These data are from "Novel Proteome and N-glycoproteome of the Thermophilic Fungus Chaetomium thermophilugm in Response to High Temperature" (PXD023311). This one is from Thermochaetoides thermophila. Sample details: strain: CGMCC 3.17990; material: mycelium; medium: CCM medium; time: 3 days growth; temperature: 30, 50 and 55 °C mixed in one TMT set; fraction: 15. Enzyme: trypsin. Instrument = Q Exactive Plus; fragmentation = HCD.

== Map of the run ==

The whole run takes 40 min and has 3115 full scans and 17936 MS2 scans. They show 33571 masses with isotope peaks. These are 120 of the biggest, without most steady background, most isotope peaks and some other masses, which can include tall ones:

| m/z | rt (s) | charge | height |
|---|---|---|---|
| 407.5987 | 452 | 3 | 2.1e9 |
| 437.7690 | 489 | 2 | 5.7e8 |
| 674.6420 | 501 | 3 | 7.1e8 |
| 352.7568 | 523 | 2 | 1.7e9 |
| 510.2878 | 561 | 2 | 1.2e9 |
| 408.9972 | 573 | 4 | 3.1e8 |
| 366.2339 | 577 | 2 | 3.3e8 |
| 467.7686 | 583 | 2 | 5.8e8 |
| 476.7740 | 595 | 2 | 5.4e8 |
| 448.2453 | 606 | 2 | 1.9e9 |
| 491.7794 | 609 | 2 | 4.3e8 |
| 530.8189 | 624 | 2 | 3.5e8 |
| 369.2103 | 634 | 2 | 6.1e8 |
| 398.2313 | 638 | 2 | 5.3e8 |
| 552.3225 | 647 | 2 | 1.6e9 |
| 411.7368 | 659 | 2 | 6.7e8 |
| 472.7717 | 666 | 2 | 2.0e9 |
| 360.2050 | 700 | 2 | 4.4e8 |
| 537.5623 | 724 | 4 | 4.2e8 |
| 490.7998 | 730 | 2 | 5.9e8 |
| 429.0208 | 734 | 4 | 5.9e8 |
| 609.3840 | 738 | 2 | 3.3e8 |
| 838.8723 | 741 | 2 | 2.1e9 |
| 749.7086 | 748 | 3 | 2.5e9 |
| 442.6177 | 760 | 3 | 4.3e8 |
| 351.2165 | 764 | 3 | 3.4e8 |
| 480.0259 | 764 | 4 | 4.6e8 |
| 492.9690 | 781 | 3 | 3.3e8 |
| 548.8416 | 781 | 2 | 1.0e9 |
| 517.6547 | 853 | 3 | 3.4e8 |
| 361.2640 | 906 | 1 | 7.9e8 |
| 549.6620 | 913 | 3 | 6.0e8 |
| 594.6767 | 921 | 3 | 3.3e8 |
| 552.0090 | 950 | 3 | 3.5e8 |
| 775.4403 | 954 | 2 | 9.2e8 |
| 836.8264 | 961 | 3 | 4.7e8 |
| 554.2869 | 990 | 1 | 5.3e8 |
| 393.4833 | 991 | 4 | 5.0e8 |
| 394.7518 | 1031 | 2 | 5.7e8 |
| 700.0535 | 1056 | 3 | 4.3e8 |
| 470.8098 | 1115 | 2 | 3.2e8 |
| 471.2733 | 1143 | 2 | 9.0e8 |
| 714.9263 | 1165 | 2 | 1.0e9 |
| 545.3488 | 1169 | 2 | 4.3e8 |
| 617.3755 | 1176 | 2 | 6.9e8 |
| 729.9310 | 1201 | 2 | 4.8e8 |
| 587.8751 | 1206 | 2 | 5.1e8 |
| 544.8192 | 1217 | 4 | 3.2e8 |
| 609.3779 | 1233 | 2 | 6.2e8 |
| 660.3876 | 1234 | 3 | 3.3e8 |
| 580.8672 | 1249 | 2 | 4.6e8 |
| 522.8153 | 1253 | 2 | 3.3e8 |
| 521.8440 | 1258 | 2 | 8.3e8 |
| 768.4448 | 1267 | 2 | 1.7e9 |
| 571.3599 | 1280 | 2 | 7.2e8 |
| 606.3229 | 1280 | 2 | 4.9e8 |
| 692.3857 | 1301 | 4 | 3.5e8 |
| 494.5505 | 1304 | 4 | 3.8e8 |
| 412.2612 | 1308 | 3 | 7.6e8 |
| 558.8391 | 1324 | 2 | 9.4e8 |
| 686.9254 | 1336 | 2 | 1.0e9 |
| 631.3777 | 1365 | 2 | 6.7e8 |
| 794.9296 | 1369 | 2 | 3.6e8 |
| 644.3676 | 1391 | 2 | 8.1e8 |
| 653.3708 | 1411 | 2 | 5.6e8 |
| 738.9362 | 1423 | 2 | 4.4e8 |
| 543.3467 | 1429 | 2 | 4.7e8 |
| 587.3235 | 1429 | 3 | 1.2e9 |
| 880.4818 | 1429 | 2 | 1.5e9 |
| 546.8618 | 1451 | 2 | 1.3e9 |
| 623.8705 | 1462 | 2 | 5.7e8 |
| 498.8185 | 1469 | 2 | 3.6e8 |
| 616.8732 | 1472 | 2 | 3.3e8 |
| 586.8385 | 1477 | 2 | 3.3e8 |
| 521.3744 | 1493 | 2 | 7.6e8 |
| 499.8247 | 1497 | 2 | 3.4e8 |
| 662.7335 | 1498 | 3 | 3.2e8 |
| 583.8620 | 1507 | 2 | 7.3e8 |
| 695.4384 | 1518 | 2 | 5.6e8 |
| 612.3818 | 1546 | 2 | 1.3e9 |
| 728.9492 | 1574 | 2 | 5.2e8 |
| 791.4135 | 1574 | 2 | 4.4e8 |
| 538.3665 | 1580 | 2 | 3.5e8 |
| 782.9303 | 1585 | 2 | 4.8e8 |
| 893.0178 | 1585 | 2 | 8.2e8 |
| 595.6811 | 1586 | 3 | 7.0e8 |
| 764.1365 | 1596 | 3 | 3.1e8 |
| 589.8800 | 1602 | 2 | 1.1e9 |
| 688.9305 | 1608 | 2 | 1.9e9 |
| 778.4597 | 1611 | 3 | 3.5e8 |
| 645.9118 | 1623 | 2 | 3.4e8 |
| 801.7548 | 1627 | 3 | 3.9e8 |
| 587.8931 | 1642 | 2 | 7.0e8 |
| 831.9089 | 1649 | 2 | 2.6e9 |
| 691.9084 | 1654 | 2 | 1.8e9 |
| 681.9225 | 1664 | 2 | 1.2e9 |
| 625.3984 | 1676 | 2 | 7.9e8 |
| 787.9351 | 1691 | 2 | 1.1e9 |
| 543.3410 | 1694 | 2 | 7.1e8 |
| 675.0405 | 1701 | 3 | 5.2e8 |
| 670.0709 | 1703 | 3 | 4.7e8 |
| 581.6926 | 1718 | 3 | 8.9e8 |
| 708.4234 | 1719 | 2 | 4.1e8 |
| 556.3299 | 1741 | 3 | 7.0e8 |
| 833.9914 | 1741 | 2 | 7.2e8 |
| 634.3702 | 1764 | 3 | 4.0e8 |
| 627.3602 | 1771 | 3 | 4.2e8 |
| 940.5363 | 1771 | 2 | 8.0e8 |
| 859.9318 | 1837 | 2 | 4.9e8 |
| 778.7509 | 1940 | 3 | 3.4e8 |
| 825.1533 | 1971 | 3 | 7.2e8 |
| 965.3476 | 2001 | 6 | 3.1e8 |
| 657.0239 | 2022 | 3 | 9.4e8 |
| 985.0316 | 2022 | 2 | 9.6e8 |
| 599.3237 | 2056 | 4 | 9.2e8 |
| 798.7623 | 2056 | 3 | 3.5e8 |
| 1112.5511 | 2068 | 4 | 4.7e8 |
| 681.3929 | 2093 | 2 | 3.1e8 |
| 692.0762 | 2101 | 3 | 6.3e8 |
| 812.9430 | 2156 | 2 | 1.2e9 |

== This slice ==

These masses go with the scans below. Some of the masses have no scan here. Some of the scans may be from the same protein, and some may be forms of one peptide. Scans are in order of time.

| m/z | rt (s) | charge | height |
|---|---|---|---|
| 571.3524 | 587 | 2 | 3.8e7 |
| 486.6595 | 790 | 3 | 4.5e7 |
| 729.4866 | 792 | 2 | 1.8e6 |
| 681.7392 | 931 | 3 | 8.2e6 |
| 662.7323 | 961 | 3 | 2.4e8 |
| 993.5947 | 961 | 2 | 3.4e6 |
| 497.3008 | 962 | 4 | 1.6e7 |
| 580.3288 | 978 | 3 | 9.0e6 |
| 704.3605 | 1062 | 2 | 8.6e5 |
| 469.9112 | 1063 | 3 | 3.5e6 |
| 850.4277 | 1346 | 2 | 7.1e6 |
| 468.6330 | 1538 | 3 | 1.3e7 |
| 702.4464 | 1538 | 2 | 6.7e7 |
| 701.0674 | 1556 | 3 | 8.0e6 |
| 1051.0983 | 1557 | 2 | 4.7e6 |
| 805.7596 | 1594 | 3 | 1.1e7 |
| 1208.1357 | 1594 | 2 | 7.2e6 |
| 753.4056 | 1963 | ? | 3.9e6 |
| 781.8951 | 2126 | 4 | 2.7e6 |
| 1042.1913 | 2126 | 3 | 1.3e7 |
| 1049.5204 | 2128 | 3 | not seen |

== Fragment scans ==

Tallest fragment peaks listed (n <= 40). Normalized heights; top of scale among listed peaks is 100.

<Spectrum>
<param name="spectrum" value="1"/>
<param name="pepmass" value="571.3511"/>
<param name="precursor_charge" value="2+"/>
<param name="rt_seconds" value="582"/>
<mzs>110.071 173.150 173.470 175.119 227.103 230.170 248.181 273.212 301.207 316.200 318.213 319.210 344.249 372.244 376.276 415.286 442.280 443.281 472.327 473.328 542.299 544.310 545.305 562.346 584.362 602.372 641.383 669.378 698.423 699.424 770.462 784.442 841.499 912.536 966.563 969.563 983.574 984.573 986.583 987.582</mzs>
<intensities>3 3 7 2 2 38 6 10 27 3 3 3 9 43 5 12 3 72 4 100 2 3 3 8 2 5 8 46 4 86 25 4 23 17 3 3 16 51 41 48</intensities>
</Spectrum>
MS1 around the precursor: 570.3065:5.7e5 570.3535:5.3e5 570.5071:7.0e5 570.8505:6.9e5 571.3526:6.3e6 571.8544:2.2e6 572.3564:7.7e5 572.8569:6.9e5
Match: (tmt)-AAAPEPK(tmt)
Confidence: 99%
Peaks accounted for:
  227.103 int PE
  230.170 intact tag
  273.212 a1
  301.207 b1
  344.249 a2
  372.244 b2
  376.276 y1
  415.286 a3
  443.281 b3
  473.328 y2
  562.346 precursor-H2O^2+
  584.362 y3-H2O
  602.372 y3
  641.383 a5
  669.378 b5
  699.424 y4
  770.462 y5
  841.499 y6

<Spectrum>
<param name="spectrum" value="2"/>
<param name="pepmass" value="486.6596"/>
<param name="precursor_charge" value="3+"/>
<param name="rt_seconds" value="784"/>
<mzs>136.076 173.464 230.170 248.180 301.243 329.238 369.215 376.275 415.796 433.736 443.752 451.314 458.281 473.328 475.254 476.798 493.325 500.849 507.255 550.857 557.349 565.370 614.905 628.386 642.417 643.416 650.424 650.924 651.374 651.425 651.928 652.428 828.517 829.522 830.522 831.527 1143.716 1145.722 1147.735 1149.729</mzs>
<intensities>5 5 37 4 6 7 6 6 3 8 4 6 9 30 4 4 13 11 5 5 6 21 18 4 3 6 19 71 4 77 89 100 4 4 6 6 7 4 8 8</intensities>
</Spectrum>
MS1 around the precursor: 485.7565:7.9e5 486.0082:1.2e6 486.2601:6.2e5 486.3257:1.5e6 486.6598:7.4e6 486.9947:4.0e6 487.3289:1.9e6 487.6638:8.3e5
Match: (tmt)-VEVAK(tmt)PK(tmt)
Confidence: 99%
Peaks accounted for:
  230.170 intact tag
  301.243 a1
  329.238 b1
  376.275 y1
  415.796 y3^2+
  451.314 y4^2+
  458.281 b2
  473.328 y2
  493.325 b5^2+
  500.849 y5^2+
  557.349 b3
  565.370 y6^2+
  628.386 b4

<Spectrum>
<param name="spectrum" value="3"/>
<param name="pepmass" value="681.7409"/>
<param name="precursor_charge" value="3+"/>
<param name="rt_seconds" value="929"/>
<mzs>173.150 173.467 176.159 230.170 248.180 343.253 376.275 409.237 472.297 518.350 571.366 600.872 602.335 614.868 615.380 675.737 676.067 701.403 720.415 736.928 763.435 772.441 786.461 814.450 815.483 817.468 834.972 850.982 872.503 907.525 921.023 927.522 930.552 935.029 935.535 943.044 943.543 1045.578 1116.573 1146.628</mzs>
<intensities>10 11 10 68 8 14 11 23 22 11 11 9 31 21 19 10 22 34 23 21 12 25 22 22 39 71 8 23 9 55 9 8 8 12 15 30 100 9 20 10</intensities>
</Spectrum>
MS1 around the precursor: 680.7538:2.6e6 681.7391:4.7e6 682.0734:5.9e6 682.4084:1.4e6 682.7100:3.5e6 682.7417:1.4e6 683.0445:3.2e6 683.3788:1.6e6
Match: (tmt)-LEVGGEK(tmt)PAE(cam)AAK(tmt)
Confidence: 45%
Other candidates: (tmt)-LEVGGE(cam)K(tmt)PAEAAK(tmt) [25%]; anything else [30%]
Peaks accounted for (best match):
  230.170 intact tag
  343.253 b1
  376.275 y1
  472.297 b2
  518.350 y3
  571.366 b3
  615.380 y7^2+
  675.737 precursor-H2O^3+
  676.067 precursor-NH3^3+
  736.928 y10^2+
  763.435 b10^2+
  786.461 y11^2+
  814.450 b6
  850.982 y12^2+
  872.503 y6

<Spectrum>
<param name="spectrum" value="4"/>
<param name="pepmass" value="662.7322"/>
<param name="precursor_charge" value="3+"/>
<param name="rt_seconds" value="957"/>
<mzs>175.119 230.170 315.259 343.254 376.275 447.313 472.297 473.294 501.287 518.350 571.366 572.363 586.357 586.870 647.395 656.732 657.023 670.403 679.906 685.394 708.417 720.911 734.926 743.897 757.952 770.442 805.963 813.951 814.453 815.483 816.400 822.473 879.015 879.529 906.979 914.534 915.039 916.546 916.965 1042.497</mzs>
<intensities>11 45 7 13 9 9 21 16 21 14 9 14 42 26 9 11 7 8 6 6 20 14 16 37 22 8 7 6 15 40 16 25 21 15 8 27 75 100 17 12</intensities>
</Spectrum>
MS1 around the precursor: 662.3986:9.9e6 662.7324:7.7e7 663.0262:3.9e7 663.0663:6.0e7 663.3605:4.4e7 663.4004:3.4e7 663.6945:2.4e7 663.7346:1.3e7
Match: (tmt)-LEVGGEK(tmt)PAEAAK(tmt)
Confidence: 99%
Peaks accounted for:
  230.170 intact tag
  315.259 a1
  343.254 b1
  376.275 y1
  447.313 y2
  472.297 b2
  518.350 y3
  571.366 b3
  586.357 b7^2+
  586.870 y7^2+
  647.395 y4
  656.732 precursor-H2O^3+
  670.403 b9^2+
  679.906 y9^2+
  708.417 y10^2+
  734.926 b10^2+
  757.952 y11^2+
  770.442 b11^2+
  805.963 b12^2+
  814.453 b6
  815.483 y6
  822.473 y12^2+

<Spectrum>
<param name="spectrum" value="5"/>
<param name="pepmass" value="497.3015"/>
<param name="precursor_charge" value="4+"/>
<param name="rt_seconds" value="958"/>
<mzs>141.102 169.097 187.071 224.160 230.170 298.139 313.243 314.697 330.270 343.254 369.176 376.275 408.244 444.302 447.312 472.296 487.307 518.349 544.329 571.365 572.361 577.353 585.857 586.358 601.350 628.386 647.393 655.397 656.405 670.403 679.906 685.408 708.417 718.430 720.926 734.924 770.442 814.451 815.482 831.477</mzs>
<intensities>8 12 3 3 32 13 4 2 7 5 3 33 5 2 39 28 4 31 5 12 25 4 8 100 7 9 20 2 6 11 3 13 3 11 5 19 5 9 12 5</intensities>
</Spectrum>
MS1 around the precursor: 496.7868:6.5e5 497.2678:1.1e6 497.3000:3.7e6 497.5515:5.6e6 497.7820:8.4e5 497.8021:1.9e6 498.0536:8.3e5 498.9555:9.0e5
Same neutral mass as scan 4, at another charge and at about the same time. Shared peaks include scan 4's b11^2+, y1, y2, y3, y4, y6, y9^2+ and y10^2+.
Match: (tmt)-LEVGGEK(tmt)PAEAAK(tmt)
Confidence: 99%
Peaks accounted for:
  141.102 int PA-CO
  169.097 int PA
  187.071 int GE
  224.160 y2^2+
  230.170 intact tag
  298.139 int PAE
  343.254 b1
  369.176 int PAEA
  376.275 y1
  408.244 y6^2+
  444.302 a2
  447.312 y2
  472.296 b2
  487.307 int EK(tmt)
  518.349 y3
  544.329 int GEK(tmt)
  571.365 b3
  577.353 b7-H2O^2+
  586.358 b7^2+
  601.350 int GGEK(tmt)
  628.386 b4
  647.393 y4
  655.397 int EK(tmt)PA
  670.403 b9^2+
  679.906 y9^2+
  685.408 b5
  708.417 y10^2+
  718.430 y5
  734.924 b10^2+
  770.442 b11^2+
  814.451 b6
  815.482 y6

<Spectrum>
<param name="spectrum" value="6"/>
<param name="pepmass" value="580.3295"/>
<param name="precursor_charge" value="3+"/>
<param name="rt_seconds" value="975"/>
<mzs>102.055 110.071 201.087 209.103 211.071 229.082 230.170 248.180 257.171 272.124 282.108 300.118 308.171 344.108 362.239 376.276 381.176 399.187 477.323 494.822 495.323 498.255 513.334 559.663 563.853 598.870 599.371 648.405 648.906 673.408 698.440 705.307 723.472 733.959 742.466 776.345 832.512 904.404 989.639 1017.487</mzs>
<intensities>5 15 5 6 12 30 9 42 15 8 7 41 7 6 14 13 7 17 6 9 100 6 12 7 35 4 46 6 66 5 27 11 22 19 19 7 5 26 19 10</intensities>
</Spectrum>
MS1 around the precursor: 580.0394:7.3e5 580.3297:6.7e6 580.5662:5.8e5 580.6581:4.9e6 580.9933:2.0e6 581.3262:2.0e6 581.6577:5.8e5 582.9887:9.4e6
Match: (tmt)-EAC(cam)NAAGIPLHK(tmt)
Confidence: 90%
Peaks accounted for:
  102.055 Imm-E
  110.071 Imm-H
  230.170 intact tag
  257.171 y2^2+
  362.239 y4^2+
  376.276 y1
  495.323 y2-H2O
  513.334 y2
  723.472 y4

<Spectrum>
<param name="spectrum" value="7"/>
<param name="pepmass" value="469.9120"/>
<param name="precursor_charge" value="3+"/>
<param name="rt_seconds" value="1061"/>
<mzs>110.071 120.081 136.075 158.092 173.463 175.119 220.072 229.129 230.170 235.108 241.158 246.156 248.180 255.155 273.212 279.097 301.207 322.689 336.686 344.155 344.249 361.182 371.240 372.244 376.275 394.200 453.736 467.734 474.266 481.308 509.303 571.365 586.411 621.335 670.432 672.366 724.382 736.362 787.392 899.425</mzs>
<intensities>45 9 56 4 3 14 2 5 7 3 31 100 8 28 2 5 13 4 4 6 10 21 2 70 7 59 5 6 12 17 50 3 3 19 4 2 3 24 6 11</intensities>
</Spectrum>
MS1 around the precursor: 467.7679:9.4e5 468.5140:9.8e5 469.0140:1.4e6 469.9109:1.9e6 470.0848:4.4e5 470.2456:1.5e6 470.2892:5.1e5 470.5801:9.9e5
Match: (tmt)-AAHYDFLN(deam)AR
Confidence: 99%
Peaks accounted for:
  110.071 Imm-H
  120.081 Imm-F
  136.075 Imm-Y
  158.092 y1-NH3
  175.119 y1
  229.129 y2-NH3
  230.170 intact tag
  246.156 y2
  255.155 b3^2+
  273.212 a1
  279.097 int YD
  301.207 b1
  336.686 b4^2+
  344.155 y3-NH3
  344.249 a2
  361.182 y3
  372.244 b2
  394.200 b5^2+
  467.734 b6^2+
  474.266 y4
  481.308 a3
  509.303 b3
  621.335 y5
  672.366 b4
  736.362 y6
  787.392 b5
  899.425 y7

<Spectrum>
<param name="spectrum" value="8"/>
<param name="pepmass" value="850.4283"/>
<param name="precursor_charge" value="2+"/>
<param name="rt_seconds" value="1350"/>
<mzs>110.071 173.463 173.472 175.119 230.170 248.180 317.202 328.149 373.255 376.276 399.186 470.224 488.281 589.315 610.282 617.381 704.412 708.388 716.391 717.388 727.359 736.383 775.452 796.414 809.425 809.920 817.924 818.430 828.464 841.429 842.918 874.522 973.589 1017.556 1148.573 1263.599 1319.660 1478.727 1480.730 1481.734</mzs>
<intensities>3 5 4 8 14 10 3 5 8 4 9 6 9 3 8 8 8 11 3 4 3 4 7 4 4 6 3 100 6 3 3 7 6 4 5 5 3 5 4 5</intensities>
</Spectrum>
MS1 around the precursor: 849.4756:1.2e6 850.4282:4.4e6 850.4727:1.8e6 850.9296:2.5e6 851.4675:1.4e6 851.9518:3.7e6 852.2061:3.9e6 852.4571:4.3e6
Match: (tmt)-STGNFM(ox)TLDDVVR
Confidence: 90%
Peaks accounted for:
  175.119 y1
  230.170 intact tag
  317.202 b1
  373.255 y3
  488.281 y4
  589.315 b4
  708.388 a5
  716.391 y6
  736.383 b5
  818.430 precursor-CH4SO^2+
  841.429 precursor-H2O^2+
  1148.573 b9-CH4SO
  1263.599 b10-CH4SO
  1319.660 y12-CH4SO

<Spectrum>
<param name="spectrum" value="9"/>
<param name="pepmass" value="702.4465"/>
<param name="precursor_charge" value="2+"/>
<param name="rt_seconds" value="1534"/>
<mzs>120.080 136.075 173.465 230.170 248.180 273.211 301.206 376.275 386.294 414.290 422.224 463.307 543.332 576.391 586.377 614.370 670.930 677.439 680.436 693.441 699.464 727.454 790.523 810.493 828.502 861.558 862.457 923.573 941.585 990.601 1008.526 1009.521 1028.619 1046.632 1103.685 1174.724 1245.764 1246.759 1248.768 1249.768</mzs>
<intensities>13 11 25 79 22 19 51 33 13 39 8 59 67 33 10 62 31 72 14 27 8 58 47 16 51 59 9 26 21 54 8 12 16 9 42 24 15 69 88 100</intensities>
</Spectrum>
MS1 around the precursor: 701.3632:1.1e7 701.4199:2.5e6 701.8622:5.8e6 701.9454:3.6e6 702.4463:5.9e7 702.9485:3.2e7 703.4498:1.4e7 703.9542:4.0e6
Match: (tmt)-ALEALTISK(tmt)
Confidence: 99%
Peaks accounted for:
  230.170 intact tag
  273.211 a1
  301.206 b1
  376.275 y1
  386.294 a2
  414.290 b2
  463.307 y2
  543.332 b3
  576.391 y3
  586.377 a4
  614.370 b4
  677.439 y4
  693.441 precursor-H2O^2+
  727.454 b5
  790.523 y5
  810.493 b6-H2O
  828.502 b6
  861.558 y6
  923.573 b7-H2O
  941.585 b7
  990.601 y7
  1028.619 b8
  1103.685 y8

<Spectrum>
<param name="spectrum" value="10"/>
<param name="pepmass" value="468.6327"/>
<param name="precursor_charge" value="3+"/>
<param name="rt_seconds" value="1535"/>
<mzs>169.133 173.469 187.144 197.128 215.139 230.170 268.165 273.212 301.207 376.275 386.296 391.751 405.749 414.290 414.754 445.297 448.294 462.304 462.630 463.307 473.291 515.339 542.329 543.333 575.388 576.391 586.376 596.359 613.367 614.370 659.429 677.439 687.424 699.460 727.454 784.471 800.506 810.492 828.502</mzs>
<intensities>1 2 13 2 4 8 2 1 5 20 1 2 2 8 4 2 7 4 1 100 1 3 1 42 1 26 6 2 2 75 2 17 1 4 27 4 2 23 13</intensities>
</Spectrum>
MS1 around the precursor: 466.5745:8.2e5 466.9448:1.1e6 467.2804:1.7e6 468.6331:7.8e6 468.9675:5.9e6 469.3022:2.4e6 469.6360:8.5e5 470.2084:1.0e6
The same neutral mass as scan 9, at another charge and at about the same time. The peaks in common include that scan's b3, b4, b5, b6, y1, y2, y3 and y4.
Match: (tmt)-ALEALTISK(tmt)
Confidence: 99%
Peaks accounted for:
  187.144 int LT-CO
  197.128 int LT-H2O
  215.139 int LT
  230.170 intact tag
  273.212 a1
  301.207 b1
  376.275 y1
  386.296 a2
  414.290 b2
  445.297 y2-H2O
  462.630 precursor-H2O^3+
  463.307 y2
  515.339 a3
  543.333 b3
  576.391 y3
  586.376 a4
  596.359 b4-H2O
  614.370 b4
  659.429 y4-H2O
  677.439 y4
  699.460 a5
  727.454 b5
  800.506 a6
  810.492 b6-H2O
  828.502 b6

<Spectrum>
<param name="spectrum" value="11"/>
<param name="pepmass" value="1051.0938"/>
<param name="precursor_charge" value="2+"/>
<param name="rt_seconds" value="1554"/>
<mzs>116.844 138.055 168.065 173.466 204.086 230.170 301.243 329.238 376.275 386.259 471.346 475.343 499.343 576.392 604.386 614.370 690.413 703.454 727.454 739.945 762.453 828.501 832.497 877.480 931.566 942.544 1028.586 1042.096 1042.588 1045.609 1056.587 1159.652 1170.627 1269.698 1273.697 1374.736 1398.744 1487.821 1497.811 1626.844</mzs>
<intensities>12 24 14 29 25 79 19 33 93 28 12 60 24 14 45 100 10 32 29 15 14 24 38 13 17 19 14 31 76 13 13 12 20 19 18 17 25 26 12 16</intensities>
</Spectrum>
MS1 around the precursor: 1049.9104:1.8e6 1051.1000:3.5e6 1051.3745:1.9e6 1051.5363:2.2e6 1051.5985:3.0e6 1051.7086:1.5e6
Match: (tmt)-VGIDLTNNNVEVEVK(tmt)
Confidence: 99%
Peaks accounted for:
  230.170 intact tag
  301.243 a1
  329.238 b1
  376.275 y1
  386.259 b2
  471.346 a3
  475.343 y2
  499.343 b3
  604.386 y3
  614.370 b4
  703.454 y4
  727.454 b5
  828.501 b6
  832.497 y5
  931.566 y6
  942.544 b7
  1028.586 y7-NH3
  1042.096 precursor-H2O^2+
  1042.588 precursor-NH3^2+
  1045.609 y7
  1056.587 b8
  1159.652 y8
  1170.627 b9
  1269.698 b10
  1273.697 y9
  1374.736 y10
  1398.744 b11
  1487.821 y11
  1497.811 b12
  1626.844 b13

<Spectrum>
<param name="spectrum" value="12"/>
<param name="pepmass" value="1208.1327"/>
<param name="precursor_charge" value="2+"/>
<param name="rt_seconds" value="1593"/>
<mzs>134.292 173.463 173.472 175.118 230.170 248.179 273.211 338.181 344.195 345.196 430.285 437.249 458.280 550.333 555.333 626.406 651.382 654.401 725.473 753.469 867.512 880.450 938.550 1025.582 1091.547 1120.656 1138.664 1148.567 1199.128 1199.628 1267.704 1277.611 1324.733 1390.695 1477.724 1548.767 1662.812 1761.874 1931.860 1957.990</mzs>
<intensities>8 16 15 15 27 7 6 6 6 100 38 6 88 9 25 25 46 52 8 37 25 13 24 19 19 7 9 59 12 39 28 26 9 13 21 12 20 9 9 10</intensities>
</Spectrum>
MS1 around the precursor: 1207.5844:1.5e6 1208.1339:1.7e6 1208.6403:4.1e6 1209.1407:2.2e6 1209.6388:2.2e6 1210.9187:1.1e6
Match: (tmt)-DLPVVNASIEGPNGGDTIVYR
Confidence: 99%
Peaks accounted for:
  175.118 y1
  230.170 intact tag
  338.181 y2
  345.196 b1
  430.285 a2
  437.249 y3
  458.280 b2
  550.333 y4
  555.333 b3
  626.406 a4
  651.382 y5
  654.401 b4
  725.473 a5
  753.469 b5
  867.512 b6
  880.450 y8
  938.550 b7
  1025.582 b8
  1091.547 y10
  1120.656 b9-H2O
  1138.664 b9
  1148.567 y11
  1199.128 precursor-H2O^2+
  1199.628 precursor-NH3^2+
  1267.704 b10
  1277.611 y12
  1324.733 b11
  1390.695 y13
  1477.724 y14
  1548.767 y15
  1662.812 y16
  1761.874 y17
  1957.990 y19

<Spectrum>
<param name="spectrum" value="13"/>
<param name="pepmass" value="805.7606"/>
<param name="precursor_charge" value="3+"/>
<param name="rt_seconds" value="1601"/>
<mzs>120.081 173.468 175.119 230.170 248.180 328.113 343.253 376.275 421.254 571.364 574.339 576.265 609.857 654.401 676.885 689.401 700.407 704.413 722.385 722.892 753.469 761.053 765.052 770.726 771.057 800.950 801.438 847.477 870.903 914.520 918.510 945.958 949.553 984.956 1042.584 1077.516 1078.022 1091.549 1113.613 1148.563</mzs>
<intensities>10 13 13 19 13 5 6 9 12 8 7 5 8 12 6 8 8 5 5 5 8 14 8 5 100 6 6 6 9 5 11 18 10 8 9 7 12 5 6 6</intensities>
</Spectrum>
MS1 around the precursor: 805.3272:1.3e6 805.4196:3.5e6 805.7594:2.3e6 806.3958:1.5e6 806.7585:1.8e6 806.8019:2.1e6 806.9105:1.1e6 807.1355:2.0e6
Same neutral mass as scan 12, at another charge and at about the same time. The peaks in common include scan 12's b4, b5, y1, y10 and y11.
Match: (tmt)-DLPVVNASIEGPNGGDTIVYR
Confidence: 90%
Peaks accounted for:
  175.119 y1
  230.170 intact tag
  654.401 b4
  753.469 b5
  1091.549 y10
  1148.563 y11

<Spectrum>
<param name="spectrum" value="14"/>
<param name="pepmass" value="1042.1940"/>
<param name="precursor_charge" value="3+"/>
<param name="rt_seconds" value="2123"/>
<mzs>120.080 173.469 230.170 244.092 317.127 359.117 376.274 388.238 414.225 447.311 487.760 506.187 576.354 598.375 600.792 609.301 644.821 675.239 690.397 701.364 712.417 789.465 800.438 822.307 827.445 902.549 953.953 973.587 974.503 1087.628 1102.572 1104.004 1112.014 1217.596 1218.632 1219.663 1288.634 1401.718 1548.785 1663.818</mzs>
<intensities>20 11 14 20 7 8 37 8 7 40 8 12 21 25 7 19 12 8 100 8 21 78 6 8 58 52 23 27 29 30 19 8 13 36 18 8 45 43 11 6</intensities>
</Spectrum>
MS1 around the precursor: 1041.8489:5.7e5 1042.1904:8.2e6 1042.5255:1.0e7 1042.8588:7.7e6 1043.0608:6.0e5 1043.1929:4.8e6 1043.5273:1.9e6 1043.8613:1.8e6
Match: (tmt)-TGPLNDFQDALFDNEMNALVNEAK(tmt)
Confidence: 99%
Peaks accounted for:
  120.080 Imm-F
  230.170 intact tag
  244.092 int QD
  317.127 int MNA
  359.117 int DNE
  376.274 y1
  388.238 b2
  447.311 y2
  506.187 int DFQD
  576.354 y3
  598.375 b4
  690.397 y4
  712.417 b5
  789.465 y5
  827.445 b6
  902.549 y6
  973.587 y7
  974.503 b7
  1087.628 y8
  1102.572 b8
  1217.596 b9
  1288.634 b10
  1401.718 b11
  1548.785 b12
  1663.818 b13

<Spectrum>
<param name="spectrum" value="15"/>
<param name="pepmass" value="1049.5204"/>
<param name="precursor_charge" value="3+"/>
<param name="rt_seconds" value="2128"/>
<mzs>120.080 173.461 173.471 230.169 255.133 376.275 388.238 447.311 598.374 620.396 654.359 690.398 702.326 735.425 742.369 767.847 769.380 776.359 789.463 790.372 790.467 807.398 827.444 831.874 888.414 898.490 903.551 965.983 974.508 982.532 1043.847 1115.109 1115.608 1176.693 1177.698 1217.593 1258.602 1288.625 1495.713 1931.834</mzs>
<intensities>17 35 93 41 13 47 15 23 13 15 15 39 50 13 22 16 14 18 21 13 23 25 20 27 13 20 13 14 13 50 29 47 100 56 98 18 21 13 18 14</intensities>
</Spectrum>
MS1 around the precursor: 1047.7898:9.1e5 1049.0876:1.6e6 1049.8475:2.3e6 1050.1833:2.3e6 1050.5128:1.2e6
Match: (tmt)-TGPLNDFQDALFDNEMNALVNEAK(tmt) with a sodium ion in place of a proton (+21.982 Da) (unlocalised)
Confidence: 40%
Other candidates: anything else [60%]
Peaks accounted for:
  120.080 Imm-F
  230.169 intact tag
  376.275 y1
  388.238 b2
  447.311 y2
  598.374 b4
  690.398 y4
  742.369 y11^2+
  789.463 y5
  827.444 b6
  974.508 b7
  1043.847 precursor-NH3^3+
  1217.593 b9
  1288.625 b10

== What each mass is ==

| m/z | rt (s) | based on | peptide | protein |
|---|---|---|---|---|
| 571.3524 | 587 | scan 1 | (tmt)-AAAPEPK(tmt) | dihydrolipoyllysine-residue succinyltransferase (G0SAX9) |
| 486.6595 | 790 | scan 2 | (tmt)-VEVAK(tmt)PK(tmt) | leucine--tRNA ligase (G0S1Z5) |
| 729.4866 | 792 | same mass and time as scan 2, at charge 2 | (tmt)-VEVAK(tmt)PK(tmt) | leucine--tRNA ligase (G0S1Z5) |
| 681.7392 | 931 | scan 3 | (tmt)-LEVGGEK(tmt)PAE(cam)AAK(tmt) (only a guess) | dihydrolipoyllysine-residue succinyltransferase (G0SAX9), if the peptide is right |
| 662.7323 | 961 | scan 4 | (tmt)-LEVGGEK(tmt)PAEAAK(tmt) | dihydrolipoyllysine-residue succinyltransferase (G0SAX9) |
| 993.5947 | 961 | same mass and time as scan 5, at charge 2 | (tmt)-LEVGGEK(tmt)PAEAAK(tmt) | dihydrolipoyllysine-residue succinyltransferase (G0SAX9) |
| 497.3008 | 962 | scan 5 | (tmt)-LEVGGEK(tmt)PAEAAK(tmt) | dihydrolipoyllysine-residue succinyltransferase (G0SAX9) |
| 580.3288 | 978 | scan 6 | (tmt)-EAC(cam)NAAGIPLHK(tmt) | leucine--tRNA ligase (G0S1Z5) |
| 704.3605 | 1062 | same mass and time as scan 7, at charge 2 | (tmt)-AAHYDFLN(deam)AR | leucine--tRNA ligase (G0S1Z5) |
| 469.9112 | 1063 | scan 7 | (tmt)-AAHYDFLN(deam)AR | leucine--tRNA ligase (G0S1Z5) |
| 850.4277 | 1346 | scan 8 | (tmt)-STGNFM(ox)TLDDVVR | leucine--tRNA ligase (G0S1Z5) |
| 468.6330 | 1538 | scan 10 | (tmt)-ALEALTISK(tmt) | leucine--tRNA ligase (G0S1Z5) |
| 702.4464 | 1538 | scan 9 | (tmt)-ALEALTISK(tmt) | leucine--tRNA ligase (G0S1Z5) |
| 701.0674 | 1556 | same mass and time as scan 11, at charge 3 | (tmt)-VGIDLTNNNVEVEVK(tmt) | leucine--tRNA ligase (G0S1Z5) |
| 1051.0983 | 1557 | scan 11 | (tmt)-VGIDLTNNNVEVEVK(tmt) | leucine--tRNA ligase (G0S1Z5) |
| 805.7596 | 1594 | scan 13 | (tmt)-DLPVVNASIEGPNGGDTIVYR | dihydrolipoyllysine-residue succinyltransferase (G0SAX9) |
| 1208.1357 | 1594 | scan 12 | (tmt)-DLPVVNASIEGPNGGDTIVYR | dihydrolipoyllysine-residue succinyltransferase (G0SAX9) |
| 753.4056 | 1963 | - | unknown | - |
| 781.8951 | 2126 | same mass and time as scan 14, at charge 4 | (tmt)-TGPLNDFQDALFDNEMNALVNEAK(tmt) | leucine--tRNA ligase (G0S1Z5) |
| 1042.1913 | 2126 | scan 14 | (tmt)-TGPLNDFQDALFDNEMNALVNEAK(tmt) | leucine--tRNA ligase (G0S1Z5) |
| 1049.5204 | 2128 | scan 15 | (tmt)-TGPLNDFQDALFDNEMNALVNEAK(tmt) with a sodium ion in place of a proton (+21.982 Da) (unlocalised) (only a guess) | leucine--tRNA ligase (G0S1Z5), if the peptide is right |

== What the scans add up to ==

- Scans 1, 4, 5, 12 and 13: 3 peptides of dihydrolipoyllysine-residue succinyltransferase (CTHT_0048180, G0SAX9, Chaetomium thermophilum). These scans cover residues 114-126, 131-137 and 261-281 of its 420 residues. Scan 3 may belong here too.
- Scans 2, 6, 7, 8, 9, 10, 11 and 14: 7 peptides of leucine--tRNA ligase (CTHT_0015400, G0S1Z5, Chaetomium thermophilum). These scans cover residues 9-17, 518-524, 757-769, 822-845, 859-868, 873-884 and 1086-1100 of its 1121 residues. Scan 15 may belong here too.